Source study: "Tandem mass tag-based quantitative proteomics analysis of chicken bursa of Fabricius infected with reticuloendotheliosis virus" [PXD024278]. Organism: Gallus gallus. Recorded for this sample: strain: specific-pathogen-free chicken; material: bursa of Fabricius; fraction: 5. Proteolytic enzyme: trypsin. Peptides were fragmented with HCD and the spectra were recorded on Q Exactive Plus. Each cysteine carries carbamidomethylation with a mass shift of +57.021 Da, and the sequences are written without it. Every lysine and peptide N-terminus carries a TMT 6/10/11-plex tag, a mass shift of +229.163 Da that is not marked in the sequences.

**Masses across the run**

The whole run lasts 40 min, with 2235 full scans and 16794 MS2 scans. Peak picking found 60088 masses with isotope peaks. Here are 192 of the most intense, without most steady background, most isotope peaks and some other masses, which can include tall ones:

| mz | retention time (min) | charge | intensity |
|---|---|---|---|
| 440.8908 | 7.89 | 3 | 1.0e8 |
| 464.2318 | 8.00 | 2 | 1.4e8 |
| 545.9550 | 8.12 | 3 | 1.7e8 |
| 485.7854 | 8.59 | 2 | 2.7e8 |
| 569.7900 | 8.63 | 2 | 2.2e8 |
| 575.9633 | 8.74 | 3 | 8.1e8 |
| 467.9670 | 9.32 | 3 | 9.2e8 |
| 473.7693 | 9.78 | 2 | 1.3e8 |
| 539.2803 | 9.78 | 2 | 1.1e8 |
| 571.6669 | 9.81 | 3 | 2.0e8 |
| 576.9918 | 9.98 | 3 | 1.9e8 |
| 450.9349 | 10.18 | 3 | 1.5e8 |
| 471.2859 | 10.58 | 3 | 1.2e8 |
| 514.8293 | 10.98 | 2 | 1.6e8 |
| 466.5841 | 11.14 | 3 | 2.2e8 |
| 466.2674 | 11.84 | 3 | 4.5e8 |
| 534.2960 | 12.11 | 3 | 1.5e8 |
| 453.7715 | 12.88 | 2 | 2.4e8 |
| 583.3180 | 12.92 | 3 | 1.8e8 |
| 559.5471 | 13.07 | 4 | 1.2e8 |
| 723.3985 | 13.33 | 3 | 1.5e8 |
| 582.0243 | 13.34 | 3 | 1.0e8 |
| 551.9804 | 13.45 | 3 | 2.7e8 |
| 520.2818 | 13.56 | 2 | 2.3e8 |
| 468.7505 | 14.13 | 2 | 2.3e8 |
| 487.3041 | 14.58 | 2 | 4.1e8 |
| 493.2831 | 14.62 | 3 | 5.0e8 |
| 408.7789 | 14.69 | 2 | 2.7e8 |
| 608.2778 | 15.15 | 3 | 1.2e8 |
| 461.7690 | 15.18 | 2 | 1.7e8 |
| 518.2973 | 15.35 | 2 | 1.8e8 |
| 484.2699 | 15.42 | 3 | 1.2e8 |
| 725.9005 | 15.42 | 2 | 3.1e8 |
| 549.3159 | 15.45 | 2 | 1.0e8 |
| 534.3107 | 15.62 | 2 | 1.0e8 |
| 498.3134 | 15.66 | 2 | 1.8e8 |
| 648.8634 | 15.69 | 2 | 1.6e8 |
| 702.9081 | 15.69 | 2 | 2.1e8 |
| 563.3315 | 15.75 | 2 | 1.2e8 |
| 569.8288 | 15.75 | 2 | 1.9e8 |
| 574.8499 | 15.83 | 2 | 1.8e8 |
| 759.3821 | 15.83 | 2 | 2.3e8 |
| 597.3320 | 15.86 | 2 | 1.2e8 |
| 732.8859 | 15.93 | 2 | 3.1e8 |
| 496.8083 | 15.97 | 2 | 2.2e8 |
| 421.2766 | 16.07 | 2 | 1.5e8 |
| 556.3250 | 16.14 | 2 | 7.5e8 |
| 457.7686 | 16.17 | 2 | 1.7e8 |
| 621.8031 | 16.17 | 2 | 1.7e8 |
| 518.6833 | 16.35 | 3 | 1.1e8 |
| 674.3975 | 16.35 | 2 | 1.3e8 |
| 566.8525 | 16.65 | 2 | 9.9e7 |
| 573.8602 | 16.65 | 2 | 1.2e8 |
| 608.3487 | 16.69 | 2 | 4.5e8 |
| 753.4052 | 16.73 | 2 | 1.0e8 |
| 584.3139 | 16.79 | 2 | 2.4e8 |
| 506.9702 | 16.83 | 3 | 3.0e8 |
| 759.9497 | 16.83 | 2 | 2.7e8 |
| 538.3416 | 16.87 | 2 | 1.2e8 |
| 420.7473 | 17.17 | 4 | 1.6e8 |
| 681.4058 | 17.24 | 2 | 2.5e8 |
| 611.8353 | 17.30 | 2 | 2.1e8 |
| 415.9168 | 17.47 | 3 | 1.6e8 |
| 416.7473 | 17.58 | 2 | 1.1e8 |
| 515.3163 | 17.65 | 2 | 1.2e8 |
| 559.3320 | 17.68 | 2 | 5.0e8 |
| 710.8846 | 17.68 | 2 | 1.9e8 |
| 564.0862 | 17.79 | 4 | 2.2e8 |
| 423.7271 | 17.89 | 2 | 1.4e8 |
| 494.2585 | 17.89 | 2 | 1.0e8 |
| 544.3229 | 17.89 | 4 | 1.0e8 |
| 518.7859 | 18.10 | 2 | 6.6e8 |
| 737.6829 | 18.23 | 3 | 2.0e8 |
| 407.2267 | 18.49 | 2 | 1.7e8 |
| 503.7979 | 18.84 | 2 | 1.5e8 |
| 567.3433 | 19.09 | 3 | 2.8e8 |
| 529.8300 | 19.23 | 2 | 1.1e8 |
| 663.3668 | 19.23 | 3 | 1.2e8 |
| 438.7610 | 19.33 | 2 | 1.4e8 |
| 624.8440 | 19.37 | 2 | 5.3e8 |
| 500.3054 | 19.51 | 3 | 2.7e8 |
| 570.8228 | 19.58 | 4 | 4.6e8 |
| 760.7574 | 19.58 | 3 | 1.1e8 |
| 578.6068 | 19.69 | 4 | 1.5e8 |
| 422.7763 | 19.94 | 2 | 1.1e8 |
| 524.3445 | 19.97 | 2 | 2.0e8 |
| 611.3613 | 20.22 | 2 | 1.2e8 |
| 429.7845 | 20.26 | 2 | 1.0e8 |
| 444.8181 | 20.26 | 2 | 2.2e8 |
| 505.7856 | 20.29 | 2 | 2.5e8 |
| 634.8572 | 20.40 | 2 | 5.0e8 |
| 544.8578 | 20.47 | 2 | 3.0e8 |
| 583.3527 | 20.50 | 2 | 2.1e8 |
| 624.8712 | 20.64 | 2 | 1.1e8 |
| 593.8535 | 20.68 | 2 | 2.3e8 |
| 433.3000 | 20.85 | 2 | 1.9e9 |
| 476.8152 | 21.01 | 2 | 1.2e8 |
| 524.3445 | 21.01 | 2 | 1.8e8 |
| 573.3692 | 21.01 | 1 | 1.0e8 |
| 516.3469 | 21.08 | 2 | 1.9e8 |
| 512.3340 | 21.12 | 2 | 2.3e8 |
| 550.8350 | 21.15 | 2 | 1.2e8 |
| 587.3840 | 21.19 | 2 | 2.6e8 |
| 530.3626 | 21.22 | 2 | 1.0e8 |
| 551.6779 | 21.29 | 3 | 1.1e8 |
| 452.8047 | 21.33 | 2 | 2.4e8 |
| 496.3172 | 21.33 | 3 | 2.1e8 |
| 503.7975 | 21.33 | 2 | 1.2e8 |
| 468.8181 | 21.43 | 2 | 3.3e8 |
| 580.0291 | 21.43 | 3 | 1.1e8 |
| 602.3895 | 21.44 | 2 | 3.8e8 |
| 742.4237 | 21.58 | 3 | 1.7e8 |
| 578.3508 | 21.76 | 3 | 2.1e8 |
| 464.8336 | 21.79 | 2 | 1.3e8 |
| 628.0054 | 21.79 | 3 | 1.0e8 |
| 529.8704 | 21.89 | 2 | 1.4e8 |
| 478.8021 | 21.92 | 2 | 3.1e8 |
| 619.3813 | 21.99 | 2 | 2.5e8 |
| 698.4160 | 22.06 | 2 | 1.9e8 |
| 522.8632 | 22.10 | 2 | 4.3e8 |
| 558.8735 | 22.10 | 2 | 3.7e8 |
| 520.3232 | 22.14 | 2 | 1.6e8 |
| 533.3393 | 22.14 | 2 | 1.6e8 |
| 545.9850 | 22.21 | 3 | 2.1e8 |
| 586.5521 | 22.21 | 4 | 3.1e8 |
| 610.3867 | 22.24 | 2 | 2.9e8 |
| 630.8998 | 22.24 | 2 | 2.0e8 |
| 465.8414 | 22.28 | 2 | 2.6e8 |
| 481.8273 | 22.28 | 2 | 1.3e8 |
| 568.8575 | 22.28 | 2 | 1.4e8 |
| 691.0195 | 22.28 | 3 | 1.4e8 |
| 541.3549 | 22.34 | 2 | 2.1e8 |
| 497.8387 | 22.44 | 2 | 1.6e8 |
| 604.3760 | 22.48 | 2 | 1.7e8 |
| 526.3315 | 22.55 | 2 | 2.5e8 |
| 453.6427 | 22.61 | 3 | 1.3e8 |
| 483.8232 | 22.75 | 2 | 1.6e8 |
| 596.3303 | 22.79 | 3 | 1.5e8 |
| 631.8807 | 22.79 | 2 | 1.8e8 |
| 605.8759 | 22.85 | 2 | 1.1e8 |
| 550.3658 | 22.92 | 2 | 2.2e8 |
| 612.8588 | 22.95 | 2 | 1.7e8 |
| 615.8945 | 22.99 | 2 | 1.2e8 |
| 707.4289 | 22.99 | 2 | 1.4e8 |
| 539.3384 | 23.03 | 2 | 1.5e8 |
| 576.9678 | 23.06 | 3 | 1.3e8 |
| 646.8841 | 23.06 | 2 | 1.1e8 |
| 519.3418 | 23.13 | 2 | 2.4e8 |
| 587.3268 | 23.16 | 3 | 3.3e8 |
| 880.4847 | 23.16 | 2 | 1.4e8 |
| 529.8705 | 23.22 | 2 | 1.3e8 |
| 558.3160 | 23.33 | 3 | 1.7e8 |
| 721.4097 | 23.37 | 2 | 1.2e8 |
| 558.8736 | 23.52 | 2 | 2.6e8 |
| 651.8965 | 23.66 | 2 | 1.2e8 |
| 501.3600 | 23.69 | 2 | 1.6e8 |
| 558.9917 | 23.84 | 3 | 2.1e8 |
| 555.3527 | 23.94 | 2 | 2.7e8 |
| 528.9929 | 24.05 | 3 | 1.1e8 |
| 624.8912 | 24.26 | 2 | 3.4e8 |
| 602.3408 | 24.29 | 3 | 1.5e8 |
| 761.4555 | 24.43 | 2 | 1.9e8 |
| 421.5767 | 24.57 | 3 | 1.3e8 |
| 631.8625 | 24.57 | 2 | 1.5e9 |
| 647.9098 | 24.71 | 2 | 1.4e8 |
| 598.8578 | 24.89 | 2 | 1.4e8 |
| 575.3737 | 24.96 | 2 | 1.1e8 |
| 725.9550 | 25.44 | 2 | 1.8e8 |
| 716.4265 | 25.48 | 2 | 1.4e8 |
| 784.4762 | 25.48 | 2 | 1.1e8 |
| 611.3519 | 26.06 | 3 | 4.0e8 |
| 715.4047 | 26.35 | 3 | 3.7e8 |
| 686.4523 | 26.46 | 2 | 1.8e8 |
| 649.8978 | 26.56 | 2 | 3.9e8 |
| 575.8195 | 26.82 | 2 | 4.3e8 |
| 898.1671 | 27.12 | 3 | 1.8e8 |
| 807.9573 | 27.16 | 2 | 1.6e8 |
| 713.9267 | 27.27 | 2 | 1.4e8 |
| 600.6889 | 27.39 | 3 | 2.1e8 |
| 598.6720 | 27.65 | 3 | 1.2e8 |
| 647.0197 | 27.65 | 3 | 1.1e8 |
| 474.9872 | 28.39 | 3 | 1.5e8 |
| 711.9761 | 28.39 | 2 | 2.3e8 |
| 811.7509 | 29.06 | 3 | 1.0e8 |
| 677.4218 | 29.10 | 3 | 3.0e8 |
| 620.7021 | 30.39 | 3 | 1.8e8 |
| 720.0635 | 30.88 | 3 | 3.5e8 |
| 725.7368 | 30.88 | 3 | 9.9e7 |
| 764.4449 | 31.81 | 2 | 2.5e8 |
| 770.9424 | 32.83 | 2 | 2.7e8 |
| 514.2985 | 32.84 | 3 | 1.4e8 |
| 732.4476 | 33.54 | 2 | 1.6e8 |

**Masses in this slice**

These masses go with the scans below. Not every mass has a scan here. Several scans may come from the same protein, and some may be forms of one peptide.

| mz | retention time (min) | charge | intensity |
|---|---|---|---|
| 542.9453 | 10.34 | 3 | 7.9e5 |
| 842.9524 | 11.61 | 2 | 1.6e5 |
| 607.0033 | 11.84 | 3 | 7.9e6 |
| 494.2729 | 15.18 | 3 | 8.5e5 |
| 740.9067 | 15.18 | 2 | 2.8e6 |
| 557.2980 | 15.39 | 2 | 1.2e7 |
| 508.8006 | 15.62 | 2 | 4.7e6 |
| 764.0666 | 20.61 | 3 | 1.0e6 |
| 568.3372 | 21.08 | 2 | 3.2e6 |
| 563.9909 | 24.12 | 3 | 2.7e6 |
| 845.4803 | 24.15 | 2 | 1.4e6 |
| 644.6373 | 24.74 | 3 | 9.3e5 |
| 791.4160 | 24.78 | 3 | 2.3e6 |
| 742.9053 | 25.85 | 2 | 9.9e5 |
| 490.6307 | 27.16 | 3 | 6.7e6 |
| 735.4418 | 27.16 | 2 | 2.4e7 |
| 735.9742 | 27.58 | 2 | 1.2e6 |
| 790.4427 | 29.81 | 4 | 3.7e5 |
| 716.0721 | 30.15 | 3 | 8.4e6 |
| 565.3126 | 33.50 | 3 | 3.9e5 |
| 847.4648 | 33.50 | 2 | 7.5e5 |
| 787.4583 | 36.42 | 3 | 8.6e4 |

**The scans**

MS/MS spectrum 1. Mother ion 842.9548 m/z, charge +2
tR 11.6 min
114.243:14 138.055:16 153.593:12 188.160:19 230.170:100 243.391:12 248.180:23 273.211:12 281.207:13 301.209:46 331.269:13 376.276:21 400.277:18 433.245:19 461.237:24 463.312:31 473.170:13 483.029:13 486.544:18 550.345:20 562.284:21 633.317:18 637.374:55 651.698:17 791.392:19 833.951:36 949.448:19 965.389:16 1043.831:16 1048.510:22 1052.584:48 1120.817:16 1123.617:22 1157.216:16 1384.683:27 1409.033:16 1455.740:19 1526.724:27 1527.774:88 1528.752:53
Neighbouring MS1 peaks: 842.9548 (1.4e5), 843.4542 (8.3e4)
Peptide: ACTAGTGTVSSSK (0.99)
Source protein: C2CD2 like (C2CD2L, A0A8V0ZZD2)
Assigned peaks:
230.170,tag ion
273.211,a1
301.209,b1
376.276,y1
433.245,a2
461.237,b2
463.312,y2
550.345,y3
562.284,b3
633.317,b4
637.374,y4
791.392,b6
833.951,parent-H2O(2+)
949.448,b8
1048.510,b9
1052.584,y9
1123.617,y10
1384.683,y12

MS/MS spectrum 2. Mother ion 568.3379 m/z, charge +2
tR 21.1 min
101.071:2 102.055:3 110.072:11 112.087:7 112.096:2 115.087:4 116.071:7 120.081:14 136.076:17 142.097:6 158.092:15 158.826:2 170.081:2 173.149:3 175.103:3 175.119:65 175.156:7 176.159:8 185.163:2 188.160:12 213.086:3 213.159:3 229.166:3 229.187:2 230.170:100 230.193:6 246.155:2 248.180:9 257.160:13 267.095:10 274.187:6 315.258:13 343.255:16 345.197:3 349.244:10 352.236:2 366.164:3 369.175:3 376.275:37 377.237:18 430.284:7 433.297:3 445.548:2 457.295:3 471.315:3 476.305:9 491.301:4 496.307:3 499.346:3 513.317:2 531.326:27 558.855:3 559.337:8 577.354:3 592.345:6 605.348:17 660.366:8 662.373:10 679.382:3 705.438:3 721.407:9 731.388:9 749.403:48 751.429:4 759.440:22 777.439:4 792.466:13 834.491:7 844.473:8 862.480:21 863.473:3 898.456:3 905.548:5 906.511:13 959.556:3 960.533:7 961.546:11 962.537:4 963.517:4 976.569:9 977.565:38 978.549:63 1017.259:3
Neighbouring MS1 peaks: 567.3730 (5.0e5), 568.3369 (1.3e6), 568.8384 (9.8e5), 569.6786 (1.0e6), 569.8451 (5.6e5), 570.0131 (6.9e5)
Peptide: FVEGSIVR (0.99)
Source protein: a variant or close relative of Structural maintenance of chromosomes protein 5 (SMC5, Q5ZJY5)
Assigned peaks:
102.055,imm E
112.087,imm R-NH3
120.081,imm F
158.092,y1-NH3
175.119,y1
230.170,tag ion
257.160,y2-NH3
274.187,y2
349.244,a1
377.237,b1
476.305,b2
513.317,y5-H2O
531.326,y5
559.337,parent-H2O(2+)
577.354,a3
605.348,b3
660.366,y6
662.373,b4
721.407,a5
731.388,b5-H2O
749.403,b5
759.440,y7
834.491,a6
844.473,b6-H2O
862.480,b6
961.546,b7

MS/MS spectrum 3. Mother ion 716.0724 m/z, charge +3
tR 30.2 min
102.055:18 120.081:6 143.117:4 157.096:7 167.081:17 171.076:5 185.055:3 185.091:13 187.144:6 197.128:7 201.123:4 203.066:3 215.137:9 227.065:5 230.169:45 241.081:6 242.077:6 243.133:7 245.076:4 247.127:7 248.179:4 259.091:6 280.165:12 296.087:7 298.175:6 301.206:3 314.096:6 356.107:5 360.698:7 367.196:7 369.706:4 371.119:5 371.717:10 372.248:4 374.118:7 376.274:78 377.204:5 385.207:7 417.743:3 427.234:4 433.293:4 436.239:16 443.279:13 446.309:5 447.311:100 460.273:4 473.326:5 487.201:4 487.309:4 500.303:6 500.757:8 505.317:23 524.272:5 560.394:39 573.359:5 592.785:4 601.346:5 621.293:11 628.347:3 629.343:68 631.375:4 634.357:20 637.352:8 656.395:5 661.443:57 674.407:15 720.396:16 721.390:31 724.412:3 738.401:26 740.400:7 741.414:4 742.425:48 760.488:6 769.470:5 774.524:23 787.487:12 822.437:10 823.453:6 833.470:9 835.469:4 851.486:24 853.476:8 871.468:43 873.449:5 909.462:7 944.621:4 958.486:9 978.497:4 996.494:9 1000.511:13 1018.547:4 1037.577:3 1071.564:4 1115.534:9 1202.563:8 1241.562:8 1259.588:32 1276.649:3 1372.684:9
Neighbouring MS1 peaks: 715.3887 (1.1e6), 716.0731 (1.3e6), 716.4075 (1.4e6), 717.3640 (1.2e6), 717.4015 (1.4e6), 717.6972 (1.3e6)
Peptide: AAAGELEEDSGLLTLAK (0.99)
Source protein: EF hand-containing protein 1 (Q49B65)
Assigned peaks:
102.055,imm E
185.055,internal-DS-H2O
187.144,internal-LT-CO
197.128,internal-LT-H2O
203.066,internal-DS
215.137,internal-LT
227.065,internal-ED-H2O
230.169,tag ion
241.081,internal-EE-H2O
243.133,internal-EL
245.076,internal-ED
259.091,internal-EE
301.206,b1
356.107,internal-EED-H2O
372.248,b2
374.118,internal-EED
376.274,y1
443.279,b3
447.311,y2
487.201,internal-LEED
500.303,b4
560.394,y3
601.346,a5
629.343,b5
661.443,y4
724.412,b6-H2O
742.425,b6
774.524,y5
871.468,b7
944.621,y7
1000.511,b8
1115.534,b9
1202.563,b10
1259.588,b11
1372.684,b12

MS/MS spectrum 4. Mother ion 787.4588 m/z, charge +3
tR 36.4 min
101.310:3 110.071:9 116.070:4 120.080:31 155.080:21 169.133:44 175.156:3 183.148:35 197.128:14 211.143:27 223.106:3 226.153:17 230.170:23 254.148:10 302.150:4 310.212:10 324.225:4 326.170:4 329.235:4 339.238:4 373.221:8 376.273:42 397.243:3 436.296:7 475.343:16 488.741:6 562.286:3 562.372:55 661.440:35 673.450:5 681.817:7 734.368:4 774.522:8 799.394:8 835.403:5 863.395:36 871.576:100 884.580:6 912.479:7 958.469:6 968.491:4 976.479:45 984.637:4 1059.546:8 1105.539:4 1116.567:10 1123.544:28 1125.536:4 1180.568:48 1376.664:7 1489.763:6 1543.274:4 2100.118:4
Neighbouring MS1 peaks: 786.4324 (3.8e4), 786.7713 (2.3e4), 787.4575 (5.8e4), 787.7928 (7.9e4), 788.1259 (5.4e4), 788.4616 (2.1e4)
Peptide: VM[Oxidation]EEEIFGPVLPIVSVK (0.99)
Source protein: Aldehyde dehydrogenase (ALDH3A2, A0A8V1AKL9)
Assigned peaks:
120.080,imm F
155.080,internal-GP
169.133,internal-PV-CO
183.148,internal-LP-CO
197.128,internal-PV
211.143,internal-LP
230.170,tag ion
254.148,internal-GPV
302.150,internal-FGP
310.212,internal-PVL
324.225,internal-LPI
329.235,b1
376.273,y1
397.243,internal-PIVS
436.296,y6(2+)
475.343,y2
562.372,y3
661.440,y4
774.522,y5
799.394,b5-CH4SO
835.403,a5
863.395,b5
871.576,y6
912.479,b6-CH4SO
958.469,b6-H2O
976.479,b6
1059.546,b7-CH4SO
1105.539,b7-H2O
1116.567,b8-CH4SO
1123.544,b7
1180.568,b8
1489.763,b11

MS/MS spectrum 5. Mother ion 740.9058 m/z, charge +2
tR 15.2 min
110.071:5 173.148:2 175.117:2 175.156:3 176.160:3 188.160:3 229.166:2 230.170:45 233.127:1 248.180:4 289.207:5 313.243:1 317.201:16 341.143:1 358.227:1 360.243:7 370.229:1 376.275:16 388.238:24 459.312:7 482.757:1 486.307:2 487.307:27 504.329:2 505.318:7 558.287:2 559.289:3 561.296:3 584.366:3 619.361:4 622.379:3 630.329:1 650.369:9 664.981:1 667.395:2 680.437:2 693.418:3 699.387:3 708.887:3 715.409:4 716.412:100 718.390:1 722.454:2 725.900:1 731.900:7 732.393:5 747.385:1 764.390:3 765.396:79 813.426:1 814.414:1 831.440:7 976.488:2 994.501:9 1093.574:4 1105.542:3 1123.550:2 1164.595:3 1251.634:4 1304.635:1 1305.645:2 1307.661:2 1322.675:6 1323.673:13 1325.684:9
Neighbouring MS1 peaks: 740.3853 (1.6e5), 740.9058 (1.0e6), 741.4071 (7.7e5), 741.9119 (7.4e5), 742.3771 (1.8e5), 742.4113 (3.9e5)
Peptide: SAVYDPNEK (0.99)
Source protein: Propionyl-CoA carboxylase alpha chain, mitochondrial (PCCA, A0A8V0XS41)
Assigned peaks:
230.170,tag ion
289.207,a1
317.201,b1
341.143,internal-PNE
360.243,a2
370.229,b2-H2O
376.275,y1
388.238,b2
459.312,a3
487.307,b3
505.318,y2
619.361,y3
622.379,a4
650.369,b4
699.387,y4-NH3
716.412,y4
731.900,parent-H2O(2+)
732.393,parent-NH3(2+)
747.385,b5-H2O
765.396,b5
813.426,y5-H2O
814.414,y5-NH3
831.440,y5
976.488,b7
994.501,y6
1093.574,y7
1105.542,b8

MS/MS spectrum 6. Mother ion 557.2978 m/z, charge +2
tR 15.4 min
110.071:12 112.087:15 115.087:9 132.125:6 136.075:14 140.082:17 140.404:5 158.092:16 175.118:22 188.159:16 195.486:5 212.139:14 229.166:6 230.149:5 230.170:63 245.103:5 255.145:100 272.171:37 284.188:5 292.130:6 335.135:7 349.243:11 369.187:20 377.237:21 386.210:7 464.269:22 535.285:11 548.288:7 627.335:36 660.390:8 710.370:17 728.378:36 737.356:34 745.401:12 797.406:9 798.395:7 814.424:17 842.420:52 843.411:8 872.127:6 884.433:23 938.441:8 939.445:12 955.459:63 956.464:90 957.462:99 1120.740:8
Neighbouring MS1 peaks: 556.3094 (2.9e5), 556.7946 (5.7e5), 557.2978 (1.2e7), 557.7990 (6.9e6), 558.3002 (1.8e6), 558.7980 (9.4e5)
Peptide: FSYTNPR (0.99)
Source protein: Prostaglandin-H2 D-isomerase (PTGDS, A0A8V1A8R1)
Assigned peaks:
112.087,imm R-NH3
136.075,imm Y
158.092,y1-NH3
175.118,y1
230.170,tag ion
255.145,y2-NH3
272.171,y2
349.243,a1
377.237,b1
386.210,y3
464.269,b2
548.288,parent-H2O(2+)
627.335,b3
710.370,b4-H2O
728.378,b4
737.356,y6
814.424,a5
842.420,b5

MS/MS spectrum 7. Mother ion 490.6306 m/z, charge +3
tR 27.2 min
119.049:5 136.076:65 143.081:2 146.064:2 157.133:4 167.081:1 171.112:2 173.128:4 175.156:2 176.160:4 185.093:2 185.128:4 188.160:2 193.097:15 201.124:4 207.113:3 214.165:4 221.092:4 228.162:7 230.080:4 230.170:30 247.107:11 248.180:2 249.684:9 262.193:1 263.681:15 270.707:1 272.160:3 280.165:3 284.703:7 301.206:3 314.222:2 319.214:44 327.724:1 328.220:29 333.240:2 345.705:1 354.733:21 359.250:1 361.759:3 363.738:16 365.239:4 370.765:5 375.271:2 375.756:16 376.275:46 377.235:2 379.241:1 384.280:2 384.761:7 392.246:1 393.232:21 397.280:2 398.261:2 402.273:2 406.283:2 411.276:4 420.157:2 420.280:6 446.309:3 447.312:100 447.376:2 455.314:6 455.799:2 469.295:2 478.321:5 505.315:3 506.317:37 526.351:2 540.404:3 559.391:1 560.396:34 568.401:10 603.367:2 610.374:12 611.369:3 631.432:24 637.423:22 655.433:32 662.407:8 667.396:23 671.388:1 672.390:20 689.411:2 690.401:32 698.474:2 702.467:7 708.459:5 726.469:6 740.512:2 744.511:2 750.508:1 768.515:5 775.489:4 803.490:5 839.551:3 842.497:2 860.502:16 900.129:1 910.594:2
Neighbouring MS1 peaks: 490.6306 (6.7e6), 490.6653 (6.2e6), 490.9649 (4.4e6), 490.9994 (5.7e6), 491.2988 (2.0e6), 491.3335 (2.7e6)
Peptide: YLPSLGYAK (0.99)
Source protein: Tyrosine--tRNA ligase, cytoplasmic (YARS1, Q5ZJ08)
Assigned peaks:
136.076,imm Y
167.081,internal-PS-H2O
171.112,internal-LG
173.128,internal-SL-CO
185.093,internal-PS
193.097,internal-GY-CO
201.124,internal-SL
221.092,internal-GY
230.170,tag ion
359.250,y1-NH3
365.239,a1
376.275,y1
393.232,b1
447.312,y2
478.321,a2
506.317,b2
603.367,b3
610.374,y3
662.407,a4
667.396,y4
672.390,b4-H2O
690.401,b4
775.489,a5
803.490,b5
842.497,b6-H2O
860.502,b6

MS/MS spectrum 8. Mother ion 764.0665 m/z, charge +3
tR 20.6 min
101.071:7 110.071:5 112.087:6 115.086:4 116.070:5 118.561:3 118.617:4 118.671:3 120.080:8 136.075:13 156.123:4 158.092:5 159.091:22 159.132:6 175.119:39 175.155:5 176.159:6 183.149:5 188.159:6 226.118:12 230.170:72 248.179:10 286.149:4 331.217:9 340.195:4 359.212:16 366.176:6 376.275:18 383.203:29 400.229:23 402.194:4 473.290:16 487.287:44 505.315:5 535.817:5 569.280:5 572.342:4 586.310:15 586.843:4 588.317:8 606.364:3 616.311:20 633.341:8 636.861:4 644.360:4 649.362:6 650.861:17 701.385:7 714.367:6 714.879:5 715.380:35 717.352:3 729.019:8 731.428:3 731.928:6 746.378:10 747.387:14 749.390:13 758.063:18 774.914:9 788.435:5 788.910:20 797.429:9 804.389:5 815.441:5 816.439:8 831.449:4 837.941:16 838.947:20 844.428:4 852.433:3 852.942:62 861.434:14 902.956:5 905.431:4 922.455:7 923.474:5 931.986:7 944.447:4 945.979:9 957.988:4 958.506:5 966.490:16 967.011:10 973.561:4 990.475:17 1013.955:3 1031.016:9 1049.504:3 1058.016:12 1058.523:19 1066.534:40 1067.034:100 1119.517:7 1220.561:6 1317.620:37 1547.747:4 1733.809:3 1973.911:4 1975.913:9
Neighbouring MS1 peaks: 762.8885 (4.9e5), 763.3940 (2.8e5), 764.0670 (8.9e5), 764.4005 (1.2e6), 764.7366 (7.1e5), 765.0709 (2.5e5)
Peptide: EQEKPTEEFQWPQR (0.99)
Source protein: HIVEP zinc finger 2 (HIVEP2, A0A8V0XT29)
Assigned peaks:
101.071,imm Q
112.087,imm R-NH3
120.080,imm F
158.092,y1-NH3
159.091,imm W
175.119,y1
226.118,internal-PQ
230.170,tag ion
286.149,y2-NH3
331.217,a1
359.212,b1
383.203,y3-NH3
400.229,y3
487.287,b4(2+)
535.817,b5(2+)
569.280,y4-NH3
586.310,y4
588.317,a3
616.311,b3
650.861,b7(2+)
714.367,y5
715.380,b8(2+)
758.063,parent-H2O(3+)
788.910,b9(2+)
837.941,y11(2+)
844.428,b10-NH3(2+)
852.942,b10(2+)
861.434,y6
945.979,b11(2+)
966.490,y13(2+)
973.561,b4
990.475,y7
1119.517,y8
1220.561,y9
1317.620,y10

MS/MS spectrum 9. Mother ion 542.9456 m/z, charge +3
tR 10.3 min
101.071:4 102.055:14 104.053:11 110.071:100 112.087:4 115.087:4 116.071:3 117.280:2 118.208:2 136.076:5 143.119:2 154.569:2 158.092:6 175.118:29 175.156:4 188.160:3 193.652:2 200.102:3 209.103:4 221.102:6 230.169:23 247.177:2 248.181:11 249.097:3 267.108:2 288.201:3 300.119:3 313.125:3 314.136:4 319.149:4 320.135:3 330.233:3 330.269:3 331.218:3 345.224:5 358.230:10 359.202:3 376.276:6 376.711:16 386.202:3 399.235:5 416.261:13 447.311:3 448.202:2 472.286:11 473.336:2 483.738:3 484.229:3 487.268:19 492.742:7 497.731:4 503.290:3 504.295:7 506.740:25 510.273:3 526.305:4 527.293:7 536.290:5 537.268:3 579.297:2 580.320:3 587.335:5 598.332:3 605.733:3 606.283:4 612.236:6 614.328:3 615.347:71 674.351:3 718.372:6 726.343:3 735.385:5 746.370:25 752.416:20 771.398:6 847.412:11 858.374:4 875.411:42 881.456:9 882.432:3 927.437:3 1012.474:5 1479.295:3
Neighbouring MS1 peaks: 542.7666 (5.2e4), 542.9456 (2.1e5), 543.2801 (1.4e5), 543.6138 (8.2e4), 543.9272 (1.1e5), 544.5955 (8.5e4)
Peptide: QEQMEHAQAGLR (0.99)
Source protein: HIVEP zinc finger 2 (HIVEP2, A0A8V0XT29)
Assigned peaks:
101.071,imm Q
102.055,imm E
104.053,imm M
110.071,imm H
112.087,imm R-NH3
158.092,y1-NH3
175.118,y1
200.102,internal-AQ
209.103,internal-HA
230.169,tag ion
249.097,internal-EH-H2O
267.108,internal-EH
288.201,y2
330.233,a1
345.224,y3
358.230,b1
376.711,y7(2+)
399.235,y4-NH3
416.261,y4
487.268,b2
497.731,b6-H2O(2+)
506.740,b6(2+)
527.293,y5-NH3
537.268,parent-NH3(3+)
587.335,a3
598.332,y6-NH3
606.283,b8(2+)
718.372,a4
735.385,y7-NH3
746.370,b4
752.416,y7
847.412,a5
858.374,b5-NH3
875.411,b5
881.456,y8
1012.474,b6

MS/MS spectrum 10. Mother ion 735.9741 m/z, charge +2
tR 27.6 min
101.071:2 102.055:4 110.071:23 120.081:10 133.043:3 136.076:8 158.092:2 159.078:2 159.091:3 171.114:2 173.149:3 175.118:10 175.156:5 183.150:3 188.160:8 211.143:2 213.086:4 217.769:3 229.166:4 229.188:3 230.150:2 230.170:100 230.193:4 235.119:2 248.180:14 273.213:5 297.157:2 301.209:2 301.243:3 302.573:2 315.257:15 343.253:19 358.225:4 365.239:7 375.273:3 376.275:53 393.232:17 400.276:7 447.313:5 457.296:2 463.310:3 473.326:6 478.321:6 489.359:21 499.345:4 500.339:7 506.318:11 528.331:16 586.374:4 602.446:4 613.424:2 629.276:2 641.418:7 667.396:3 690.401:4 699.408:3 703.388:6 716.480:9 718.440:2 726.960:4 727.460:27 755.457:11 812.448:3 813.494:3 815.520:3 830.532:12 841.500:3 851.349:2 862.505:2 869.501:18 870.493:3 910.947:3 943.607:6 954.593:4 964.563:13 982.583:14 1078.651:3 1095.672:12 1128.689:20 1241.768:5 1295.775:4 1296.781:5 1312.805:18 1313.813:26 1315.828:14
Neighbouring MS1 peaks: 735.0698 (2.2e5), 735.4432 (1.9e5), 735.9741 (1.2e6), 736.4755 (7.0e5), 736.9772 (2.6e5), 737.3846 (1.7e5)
Peptide: IGQLNNIIK (0.99)
Source protein: Structural maintenance of chromosomes protein 5 (SMC5, Q5ZJY5)
Assigned peaks:
101.071,imm Q
230.170,tag ion
315.257,a1
343.253,b1
376.275,y1
400.276,b2
489.359,y2
500.339,a3
528.331,b3
602.446,y3
613.424,a4
641.418,b4
716.480,y4
726.960,parent-H2O(2+)
727.460,parent-NH3(2+)
755.457,b5
813.494,y5-NH3
830.532,y5
869.501,b6
943.607,y6
954.593,a7
964.563,b7-H2O
982.583,b7
1078.651,b8-NH3
1095.672,b8
1128.689,y8

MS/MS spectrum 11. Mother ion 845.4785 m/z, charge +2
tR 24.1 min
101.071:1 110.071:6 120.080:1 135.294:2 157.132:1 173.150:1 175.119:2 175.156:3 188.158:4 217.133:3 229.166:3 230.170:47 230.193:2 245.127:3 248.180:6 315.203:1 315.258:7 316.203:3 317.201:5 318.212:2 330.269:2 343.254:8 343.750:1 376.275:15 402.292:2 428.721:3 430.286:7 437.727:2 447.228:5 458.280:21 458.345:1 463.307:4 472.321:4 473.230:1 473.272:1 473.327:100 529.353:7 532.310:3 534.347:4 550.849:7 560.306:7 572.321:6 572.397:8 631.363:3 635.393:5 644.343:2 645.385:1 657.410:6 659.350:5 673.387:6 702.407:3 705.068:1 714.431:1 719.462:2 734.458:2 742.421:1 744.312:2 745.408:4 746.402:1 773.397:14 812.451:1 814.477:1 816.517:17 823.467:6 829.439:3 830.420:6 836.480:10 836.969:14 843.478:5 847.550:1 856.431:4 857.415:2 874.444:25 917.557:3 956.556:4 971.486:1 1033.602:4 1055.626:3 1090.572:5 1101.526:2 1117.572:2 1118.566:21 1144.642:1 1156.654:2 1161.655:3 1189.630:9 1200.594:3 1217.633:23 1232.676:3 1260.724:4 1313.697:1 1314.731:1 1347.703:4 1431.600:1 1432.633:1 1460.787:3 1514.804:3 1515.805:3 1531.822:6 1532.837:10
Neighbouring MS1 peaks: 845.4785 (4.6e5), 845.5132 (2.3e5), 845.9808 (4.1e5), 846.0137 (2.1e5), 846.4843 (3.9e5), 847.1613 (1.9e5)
Peptide: IDNSNTPFVPK (0.99)
Source protein: Exosome complex component 10 (EXOSC10, A0A8V0ZSG2)
Assigned peaks:
120.080,imm F
217.133,internal-PF-CO
230.170,tag ion
245.127,internal-PF
315.258,a1
343.254,b1
376.275,y1
430.286,a2
458.280,b2
473.327,y2
572.321,b3
572.397,y3
631.363,a4
659.350,b4
719.462,y4
773.397,b5
816.517,y5
836.480,parent-H2O(2+)
836.969,parent-NH3(2+)
856.431,b6-H2O
857.415,b6-NH3
874.444,b6
917.557,y6
971.486,b7
1090.572,a8
1118.566,b8
1189.630,a9
1200.594,b9-NH3
1217.633,b9
1232.676,y9
1347.703,y10
Probable second peptide in the scan: SLVQGELVTASK (2+), giving y2 463.307, b3 529.353, y3 534.347, y4 635.393, b4 657.410, b5 714.431, y5 734.458, b6 843.478, b7 956.556, y8 1033.602, b8 1055.626, y10 1260.724

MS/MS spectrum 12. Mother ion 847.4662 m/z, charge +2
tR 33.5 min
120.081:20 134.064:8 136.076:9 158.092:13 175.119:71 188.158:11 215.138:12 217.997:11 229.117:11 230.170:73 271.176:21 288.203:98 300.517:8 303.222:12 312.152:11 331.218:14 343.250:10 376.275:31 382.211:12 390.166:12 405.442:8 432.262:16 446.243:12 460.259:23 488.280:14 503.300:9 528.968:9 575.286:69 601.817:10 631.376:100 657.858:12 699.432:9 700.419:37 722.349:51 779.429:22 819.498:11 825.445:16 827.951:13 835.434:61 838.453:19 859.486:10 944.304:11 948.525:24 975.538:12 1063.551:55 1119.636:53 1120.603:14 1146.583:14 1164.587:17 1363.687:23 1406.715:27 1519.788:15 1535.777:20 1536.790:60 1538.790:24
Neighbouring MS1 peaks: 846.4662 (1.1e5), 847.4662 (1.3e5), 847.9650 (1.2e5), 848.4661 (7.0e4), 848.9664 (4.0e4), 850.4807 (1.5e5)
Peptide: TEDFIIDTLELR (0.99)
Source protein: Exosome complex component 10 (EXOSC10, A0A8V0ZSG2)
Assigned peaks:
120.081,imm F
158.092,y1-NH3
175.119,y1
215.138,internal-TL
229.117,internal-ID
230.170,tag ion
271.176,y2-NH3
288.203,y2
303.222,a1
331.218,b1
432.262,a2
460.259,b2
575.286,b3
631.376,y5
722.349,b4
835.434,b5
838.453,parent-H2O(2+)
859.486,y7
948.525,b6
1063.551,b7
1119.636,y9
1146.583,b8-H2O
1164.587,b8
1363.687,y11
1406.715,b10
1519.788,b11

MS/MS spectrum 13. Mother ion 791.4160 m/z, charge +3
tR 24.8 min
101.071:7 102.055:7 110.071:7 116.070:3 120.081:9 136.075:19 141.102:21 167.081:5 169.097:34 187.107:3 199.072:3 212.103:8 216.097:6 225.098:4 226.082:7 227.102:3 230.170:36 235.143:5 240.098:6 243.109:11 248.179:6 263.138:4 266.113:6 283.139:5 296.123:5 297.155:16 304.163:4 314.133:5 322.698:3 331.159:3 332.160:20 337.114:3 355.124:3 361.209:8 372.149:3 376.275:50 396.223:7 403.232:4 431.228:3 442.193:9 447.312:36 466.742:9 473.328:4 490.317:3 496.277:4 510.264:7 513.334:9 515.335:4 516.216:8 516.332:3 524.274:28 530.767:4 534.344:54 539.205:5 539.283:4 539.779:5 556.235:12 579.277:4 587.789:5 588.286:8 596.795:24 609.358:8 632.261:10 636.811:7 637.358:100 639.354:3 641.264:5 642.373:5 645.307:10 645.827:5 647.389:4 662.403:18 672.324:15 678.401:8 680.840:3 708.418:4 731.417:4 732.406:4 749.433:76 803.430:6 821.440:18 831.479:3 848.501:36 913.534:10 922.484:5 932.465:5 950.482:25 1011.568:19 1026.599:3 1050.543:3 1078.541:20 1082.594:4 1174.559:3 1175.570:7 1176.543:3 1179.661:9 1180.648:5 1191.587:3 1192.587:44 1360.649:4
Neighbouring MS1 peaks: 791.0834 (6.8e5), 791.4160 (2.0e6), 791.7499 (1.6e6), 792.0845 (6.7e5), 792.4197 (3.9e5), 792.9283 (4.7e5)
Peptide: MYLPSEQNPAYVSQSAK picked at isotope +1 (0.99)
Source protein: Exosome complex component 10 (EXOSC10, A0A8V0ZSG2)
Assigned peaks:
101.071,imm Q
102.055,imm E
136.075,imm Y
141.102,internal-PA-CO
169.097,internal-PA
187.107,internal-VS
212.103,internal-NP
216.097,internal-SQ
230.170,tag ion
235.143,internal-YV-CO
243.109,internal-QN
263.138,internal-YV
283.139,internal-NPA
296.123,internal-PSE-H2O
314.133,internal-PSE
322.698,y4-H2O(2+)
332.160,internal-PAY
361.209,b1
372.149,internal-EQN
376.275,y1
431.228,internal-PAYV
442.193,internal-PSEQ
447.312,y2
496.277,a2
516.332,y3-H2O
524.274,b2
534.344,y3
556.235,internal-PSEQN
609.358,a3
637.358,b3
662.403,y4
731.417,y5-H2O
732.406,y5-NH3
749.433,y5
803.430,b5-H2O
821.440,b5
831.479,y6-NH3
848.501,y6
922.484,a6
932.465,b6-H2O
950.482,b6
1011.568,y7
1050.543,a7
1078.541,b7
1082.594,y8
1179.661,y9
1192.587,b8

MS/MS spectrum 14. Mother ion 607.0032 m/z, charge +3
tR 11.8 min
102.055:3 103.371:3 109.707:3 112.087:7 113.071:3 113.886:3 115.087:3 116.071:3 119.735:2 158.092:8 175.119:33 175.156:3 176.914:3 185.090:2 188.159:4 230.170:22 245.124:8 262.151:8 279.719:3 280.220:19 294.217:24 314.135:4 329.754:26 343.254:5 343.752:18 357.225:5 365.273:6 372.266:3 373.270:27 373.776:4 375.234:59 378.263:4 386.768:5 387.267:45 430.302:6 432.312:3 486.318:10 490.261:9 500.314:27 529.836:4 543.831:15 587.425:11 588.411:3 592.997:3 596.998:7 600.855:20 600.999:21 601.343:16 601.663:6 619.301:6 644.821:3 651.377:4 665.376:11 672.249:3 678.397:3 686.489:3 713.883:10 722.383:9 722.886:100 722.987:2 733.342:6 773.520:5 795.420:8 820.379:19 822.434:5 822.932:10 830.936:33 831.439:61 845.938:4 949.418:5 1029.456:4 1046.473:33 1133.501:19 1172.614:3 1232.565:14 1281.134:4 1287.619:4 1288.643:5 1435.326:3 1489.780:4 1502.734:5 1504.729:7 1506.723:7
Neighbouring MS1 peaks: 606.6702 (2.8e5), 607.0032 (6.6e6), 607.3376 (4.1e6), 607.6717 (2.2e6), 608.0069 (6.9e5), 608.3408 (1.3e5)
Peptide: KVSPESNEDISR (0.99)
Source protein: glutaminase (GLS2, A0A8V0YFM3)
Assigned peaks:
102.055,imm E
112.087,imm R-NH3
158.092,y1-NH3
175.119,y1
185.090,internal-SP
230.170,tag ion
245.124,y2-NH3
262.151,y2
294.217,b1(2+)
314.135,internal-SPE
343.752,b2(2+)
357.225,y3-H2O
375.234,y3
378.263,b3-H2O(2+)
387.267,b3(2+)
490.261,y4
500.314,b5(2+)
543.831,b6(2+)
587.425,b1
600.855,b7(2+)
600.999,parent-H2O(3+)
619.301,y5
665.376,b8(2+)
672.249,internal-PESNED
686.489,b2
713.883,b9-H2O(2+)
722.886,b9(2+)
733.342,y6
773.520,b3
820.379,y7
822.932,b11(2+)
949.418,y8
1029.456,y9-NH3
1046.473,y9
1133.501,y10
1232.565,y11

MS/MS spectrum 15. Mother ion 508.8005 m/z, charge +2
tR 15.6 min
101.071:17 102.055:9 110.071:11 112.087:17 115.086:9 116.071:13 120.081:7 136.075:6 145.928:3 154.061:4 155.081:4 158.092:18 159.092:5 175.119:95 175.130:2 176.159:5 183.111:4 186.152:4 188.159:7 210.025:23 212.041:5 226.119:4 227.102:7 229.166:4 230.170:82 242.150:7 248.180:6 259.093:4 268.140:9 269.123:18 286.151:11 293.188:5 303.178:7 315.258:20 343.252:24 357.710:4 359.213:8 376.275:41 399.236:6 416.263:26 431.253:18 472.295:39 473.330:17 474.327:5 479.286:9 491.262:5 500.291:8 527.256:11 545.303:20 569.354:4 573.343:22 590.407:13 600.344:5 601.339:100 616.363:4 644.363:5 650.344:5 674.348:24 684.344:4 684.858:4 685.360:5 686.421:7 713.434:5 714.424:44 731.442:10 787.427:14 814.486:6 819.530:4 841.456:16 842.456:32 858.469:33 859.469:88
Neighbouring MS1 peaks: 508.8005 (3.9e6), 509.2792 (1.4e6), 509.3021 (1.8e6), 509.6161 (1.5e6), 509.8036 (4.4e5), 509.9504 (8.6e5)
Peptide: LEELGAR (0.90)
Source protein: NADPH--cytochrome P450 reductase (POR, E1AVU6)
Assigned peaks:
102.055,imm E
112.087,imm R-NH3
158.092,y1-NH3
175.119,y1
230.170,tag ion
242.150,internal-LGA
259.093,internal-EE
286.151,y3-NH3
303.178,y3
315.258,a1
343.252,b1
399.236,y4-NH3
416.263,y4
472.295,b2
500.291,parent-NH3(2+)
545.303,y5
573.343,a3
601.339,b3
674.348,y6
714.424,b4

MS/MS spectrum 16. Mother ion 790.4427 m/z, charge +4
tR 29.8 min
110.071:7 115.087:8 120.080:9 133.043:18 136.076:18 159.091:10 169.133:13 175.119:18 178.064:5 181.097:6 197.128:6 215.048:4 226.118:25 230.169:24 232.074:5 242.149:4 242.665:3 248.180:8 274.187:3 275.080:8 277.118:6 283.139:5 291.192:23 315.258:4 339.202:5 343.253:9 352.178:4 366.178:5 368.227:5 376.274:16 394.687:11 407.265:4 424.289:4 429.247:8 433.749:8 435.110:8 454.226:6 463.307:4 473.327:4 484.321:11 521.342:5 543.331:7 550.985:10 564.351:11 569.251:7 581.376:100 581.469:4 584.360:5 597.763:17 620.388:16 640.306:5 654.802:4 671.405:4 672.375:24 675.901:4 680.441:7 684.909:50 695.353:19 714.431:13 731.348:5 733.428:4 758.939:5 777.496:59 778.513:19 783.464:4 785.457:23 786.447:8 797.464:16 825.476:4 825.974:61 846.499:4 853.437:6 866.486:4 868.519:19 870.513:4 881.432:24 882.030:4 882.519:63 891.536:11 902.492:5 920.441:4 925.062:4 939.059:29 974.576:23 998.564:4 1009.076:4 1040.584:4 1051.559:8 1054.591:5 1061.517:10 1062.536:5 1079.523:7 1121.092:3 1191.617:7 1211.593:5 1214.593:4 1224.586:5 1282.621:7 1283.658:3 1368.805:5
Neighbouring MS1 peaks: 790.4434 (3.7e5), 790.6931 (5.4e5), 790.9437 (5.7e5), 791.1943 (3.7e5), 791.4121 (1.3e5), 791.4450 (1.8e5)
Peptide: IAEELPKEPQGIIACCNPVPPLVR (0.99)
Source protein: Exosome complex component 10 (EXOSC10, A0A8V0ZSG2)
Assigned peaks:
133.043,imm C(cam)
169.133,internal-PV-CO
175.119,y1
197.128,internal-PV
226.118,internal-PQ
230.169,tag ion
232.074,internal-AC
242.665,y4(2+)
274.187,y2
275.080,internal-CN
283.139,internal-PQG
291.192,y5(2+)
315.258,a1
343.253,b1
407.265,internal-VPPL
435.110,internal-CCN
484.321,y4
543.331,b3
564.351,y5-NH3
581.376,y5
584.360,internal-PKE
620.388,b7(2+)
672.375,b4
675.901,b8-H2O(2+)
680.441,y6
684.909,b8(2+)
733.428,b9(2+)
777.496,y7
785.457,b5
797.464,b10(2+)
825.974,b11(2+)
866.486,internal-PKEPQG
882.519,b6
891.536,y8
939.059,b13(2+)
974.576,b14(2+)
1051.559,y9
1054.591,b15(2+)
1191.617,b17(2+)
1211.593,y10
1282.621,y11
1368.805,b8

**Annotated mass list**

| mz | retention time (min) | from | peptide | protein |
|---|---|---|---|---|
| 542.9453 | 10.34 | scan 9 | QEQMEHAQAGLR | HIVEP2 |
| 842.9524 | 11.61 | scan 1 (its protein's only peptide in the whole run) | ACTAGTGTVSSSK | C2CD2L (rests on one peptide) |
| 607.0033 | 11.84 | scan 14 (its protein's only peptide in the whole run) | KVSPESNEDISR | GLS2 (rests on one peptide) |
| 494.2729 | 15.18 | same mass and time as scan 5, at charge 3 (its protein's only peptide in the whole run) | SAVYDPNEK | PCCA (rests on one peptide) |
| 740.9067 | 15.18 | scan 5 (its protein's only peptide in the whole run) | SAVYDPNEK | PCCA (rests on one peptide) |
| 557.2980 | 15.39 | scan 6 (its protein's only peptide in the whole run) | FSYTNPR | PTGDS (rests on one peptide) |
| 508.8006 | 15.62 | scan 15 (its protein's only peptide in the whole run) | LEELGAR | POR (rests on one peptide) |
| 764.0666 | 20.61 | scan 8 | EQEKPTEEFQWPQR | HIVEP2 |
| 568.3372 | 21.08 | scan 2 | FVEGSIVR | a variant or close relative of SMC5 |
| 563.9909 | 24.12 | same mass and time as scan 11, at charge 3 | IDNSNTPFVPK | EXOSC10 |
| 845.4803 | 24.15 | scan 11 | IDNSNTPFVPK | EXOSC10 |
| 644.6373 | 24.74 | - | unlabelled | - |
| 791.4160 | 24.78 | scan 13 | MYLPSEQNPAYVSQSAK picked at isotope +1 | EXOSC10 |
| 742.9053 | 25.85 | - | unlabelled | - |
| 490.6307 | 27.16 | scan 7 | YLPSLGYAK | YARS1 |
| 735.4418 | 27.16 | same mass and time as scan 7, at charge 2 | YLPSLGYAK | YARS1 |
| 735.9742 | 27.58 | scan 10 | IGQLNNIIK | SMC5 |
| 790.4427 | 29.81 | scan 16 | IAEELPKEPQGIIACCNPVPPLVR | EXOSC10 |
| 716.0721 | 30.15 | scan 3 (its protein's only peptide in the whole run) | AAAGELEEDSGLLTLAK | EF hand-containing protein 1 (Q49B65) (rests on one peptide) |
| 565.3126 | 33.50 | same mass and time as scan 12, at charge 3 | TEDFIIDTLELR | EXOSC10 |
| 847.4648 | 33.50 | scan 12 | TEDFIIDTLELR | EXOSC10 |
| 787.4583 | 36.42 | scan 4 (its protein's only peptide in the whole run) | VM[Oxidation]EEEIFGPVLPIVSVK | ALDH3A2 (rests on one peptide) |

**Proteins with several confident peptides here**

- Scans 2 and 10: 2 peptides of Structural maintenance of chromosomes protein 5 (SMC5, Q5ZJY5) or of its close relatives.
- Scans 8 and 9: 2 peptides of HIVEP zinc finger 2 (HIVEP2, A0A8V0XT29). These scans cover residues 977-990 and 1172-1183 of its 2525 residues.
- Scans 11, 12, 13 and 16: 4 peptides of Exosome complex component 10 (EXOSC10, A0A8V0ZSG2). These scans cover residues 149-159, 292-303, 497-520 and 658-674 of its 849 residues.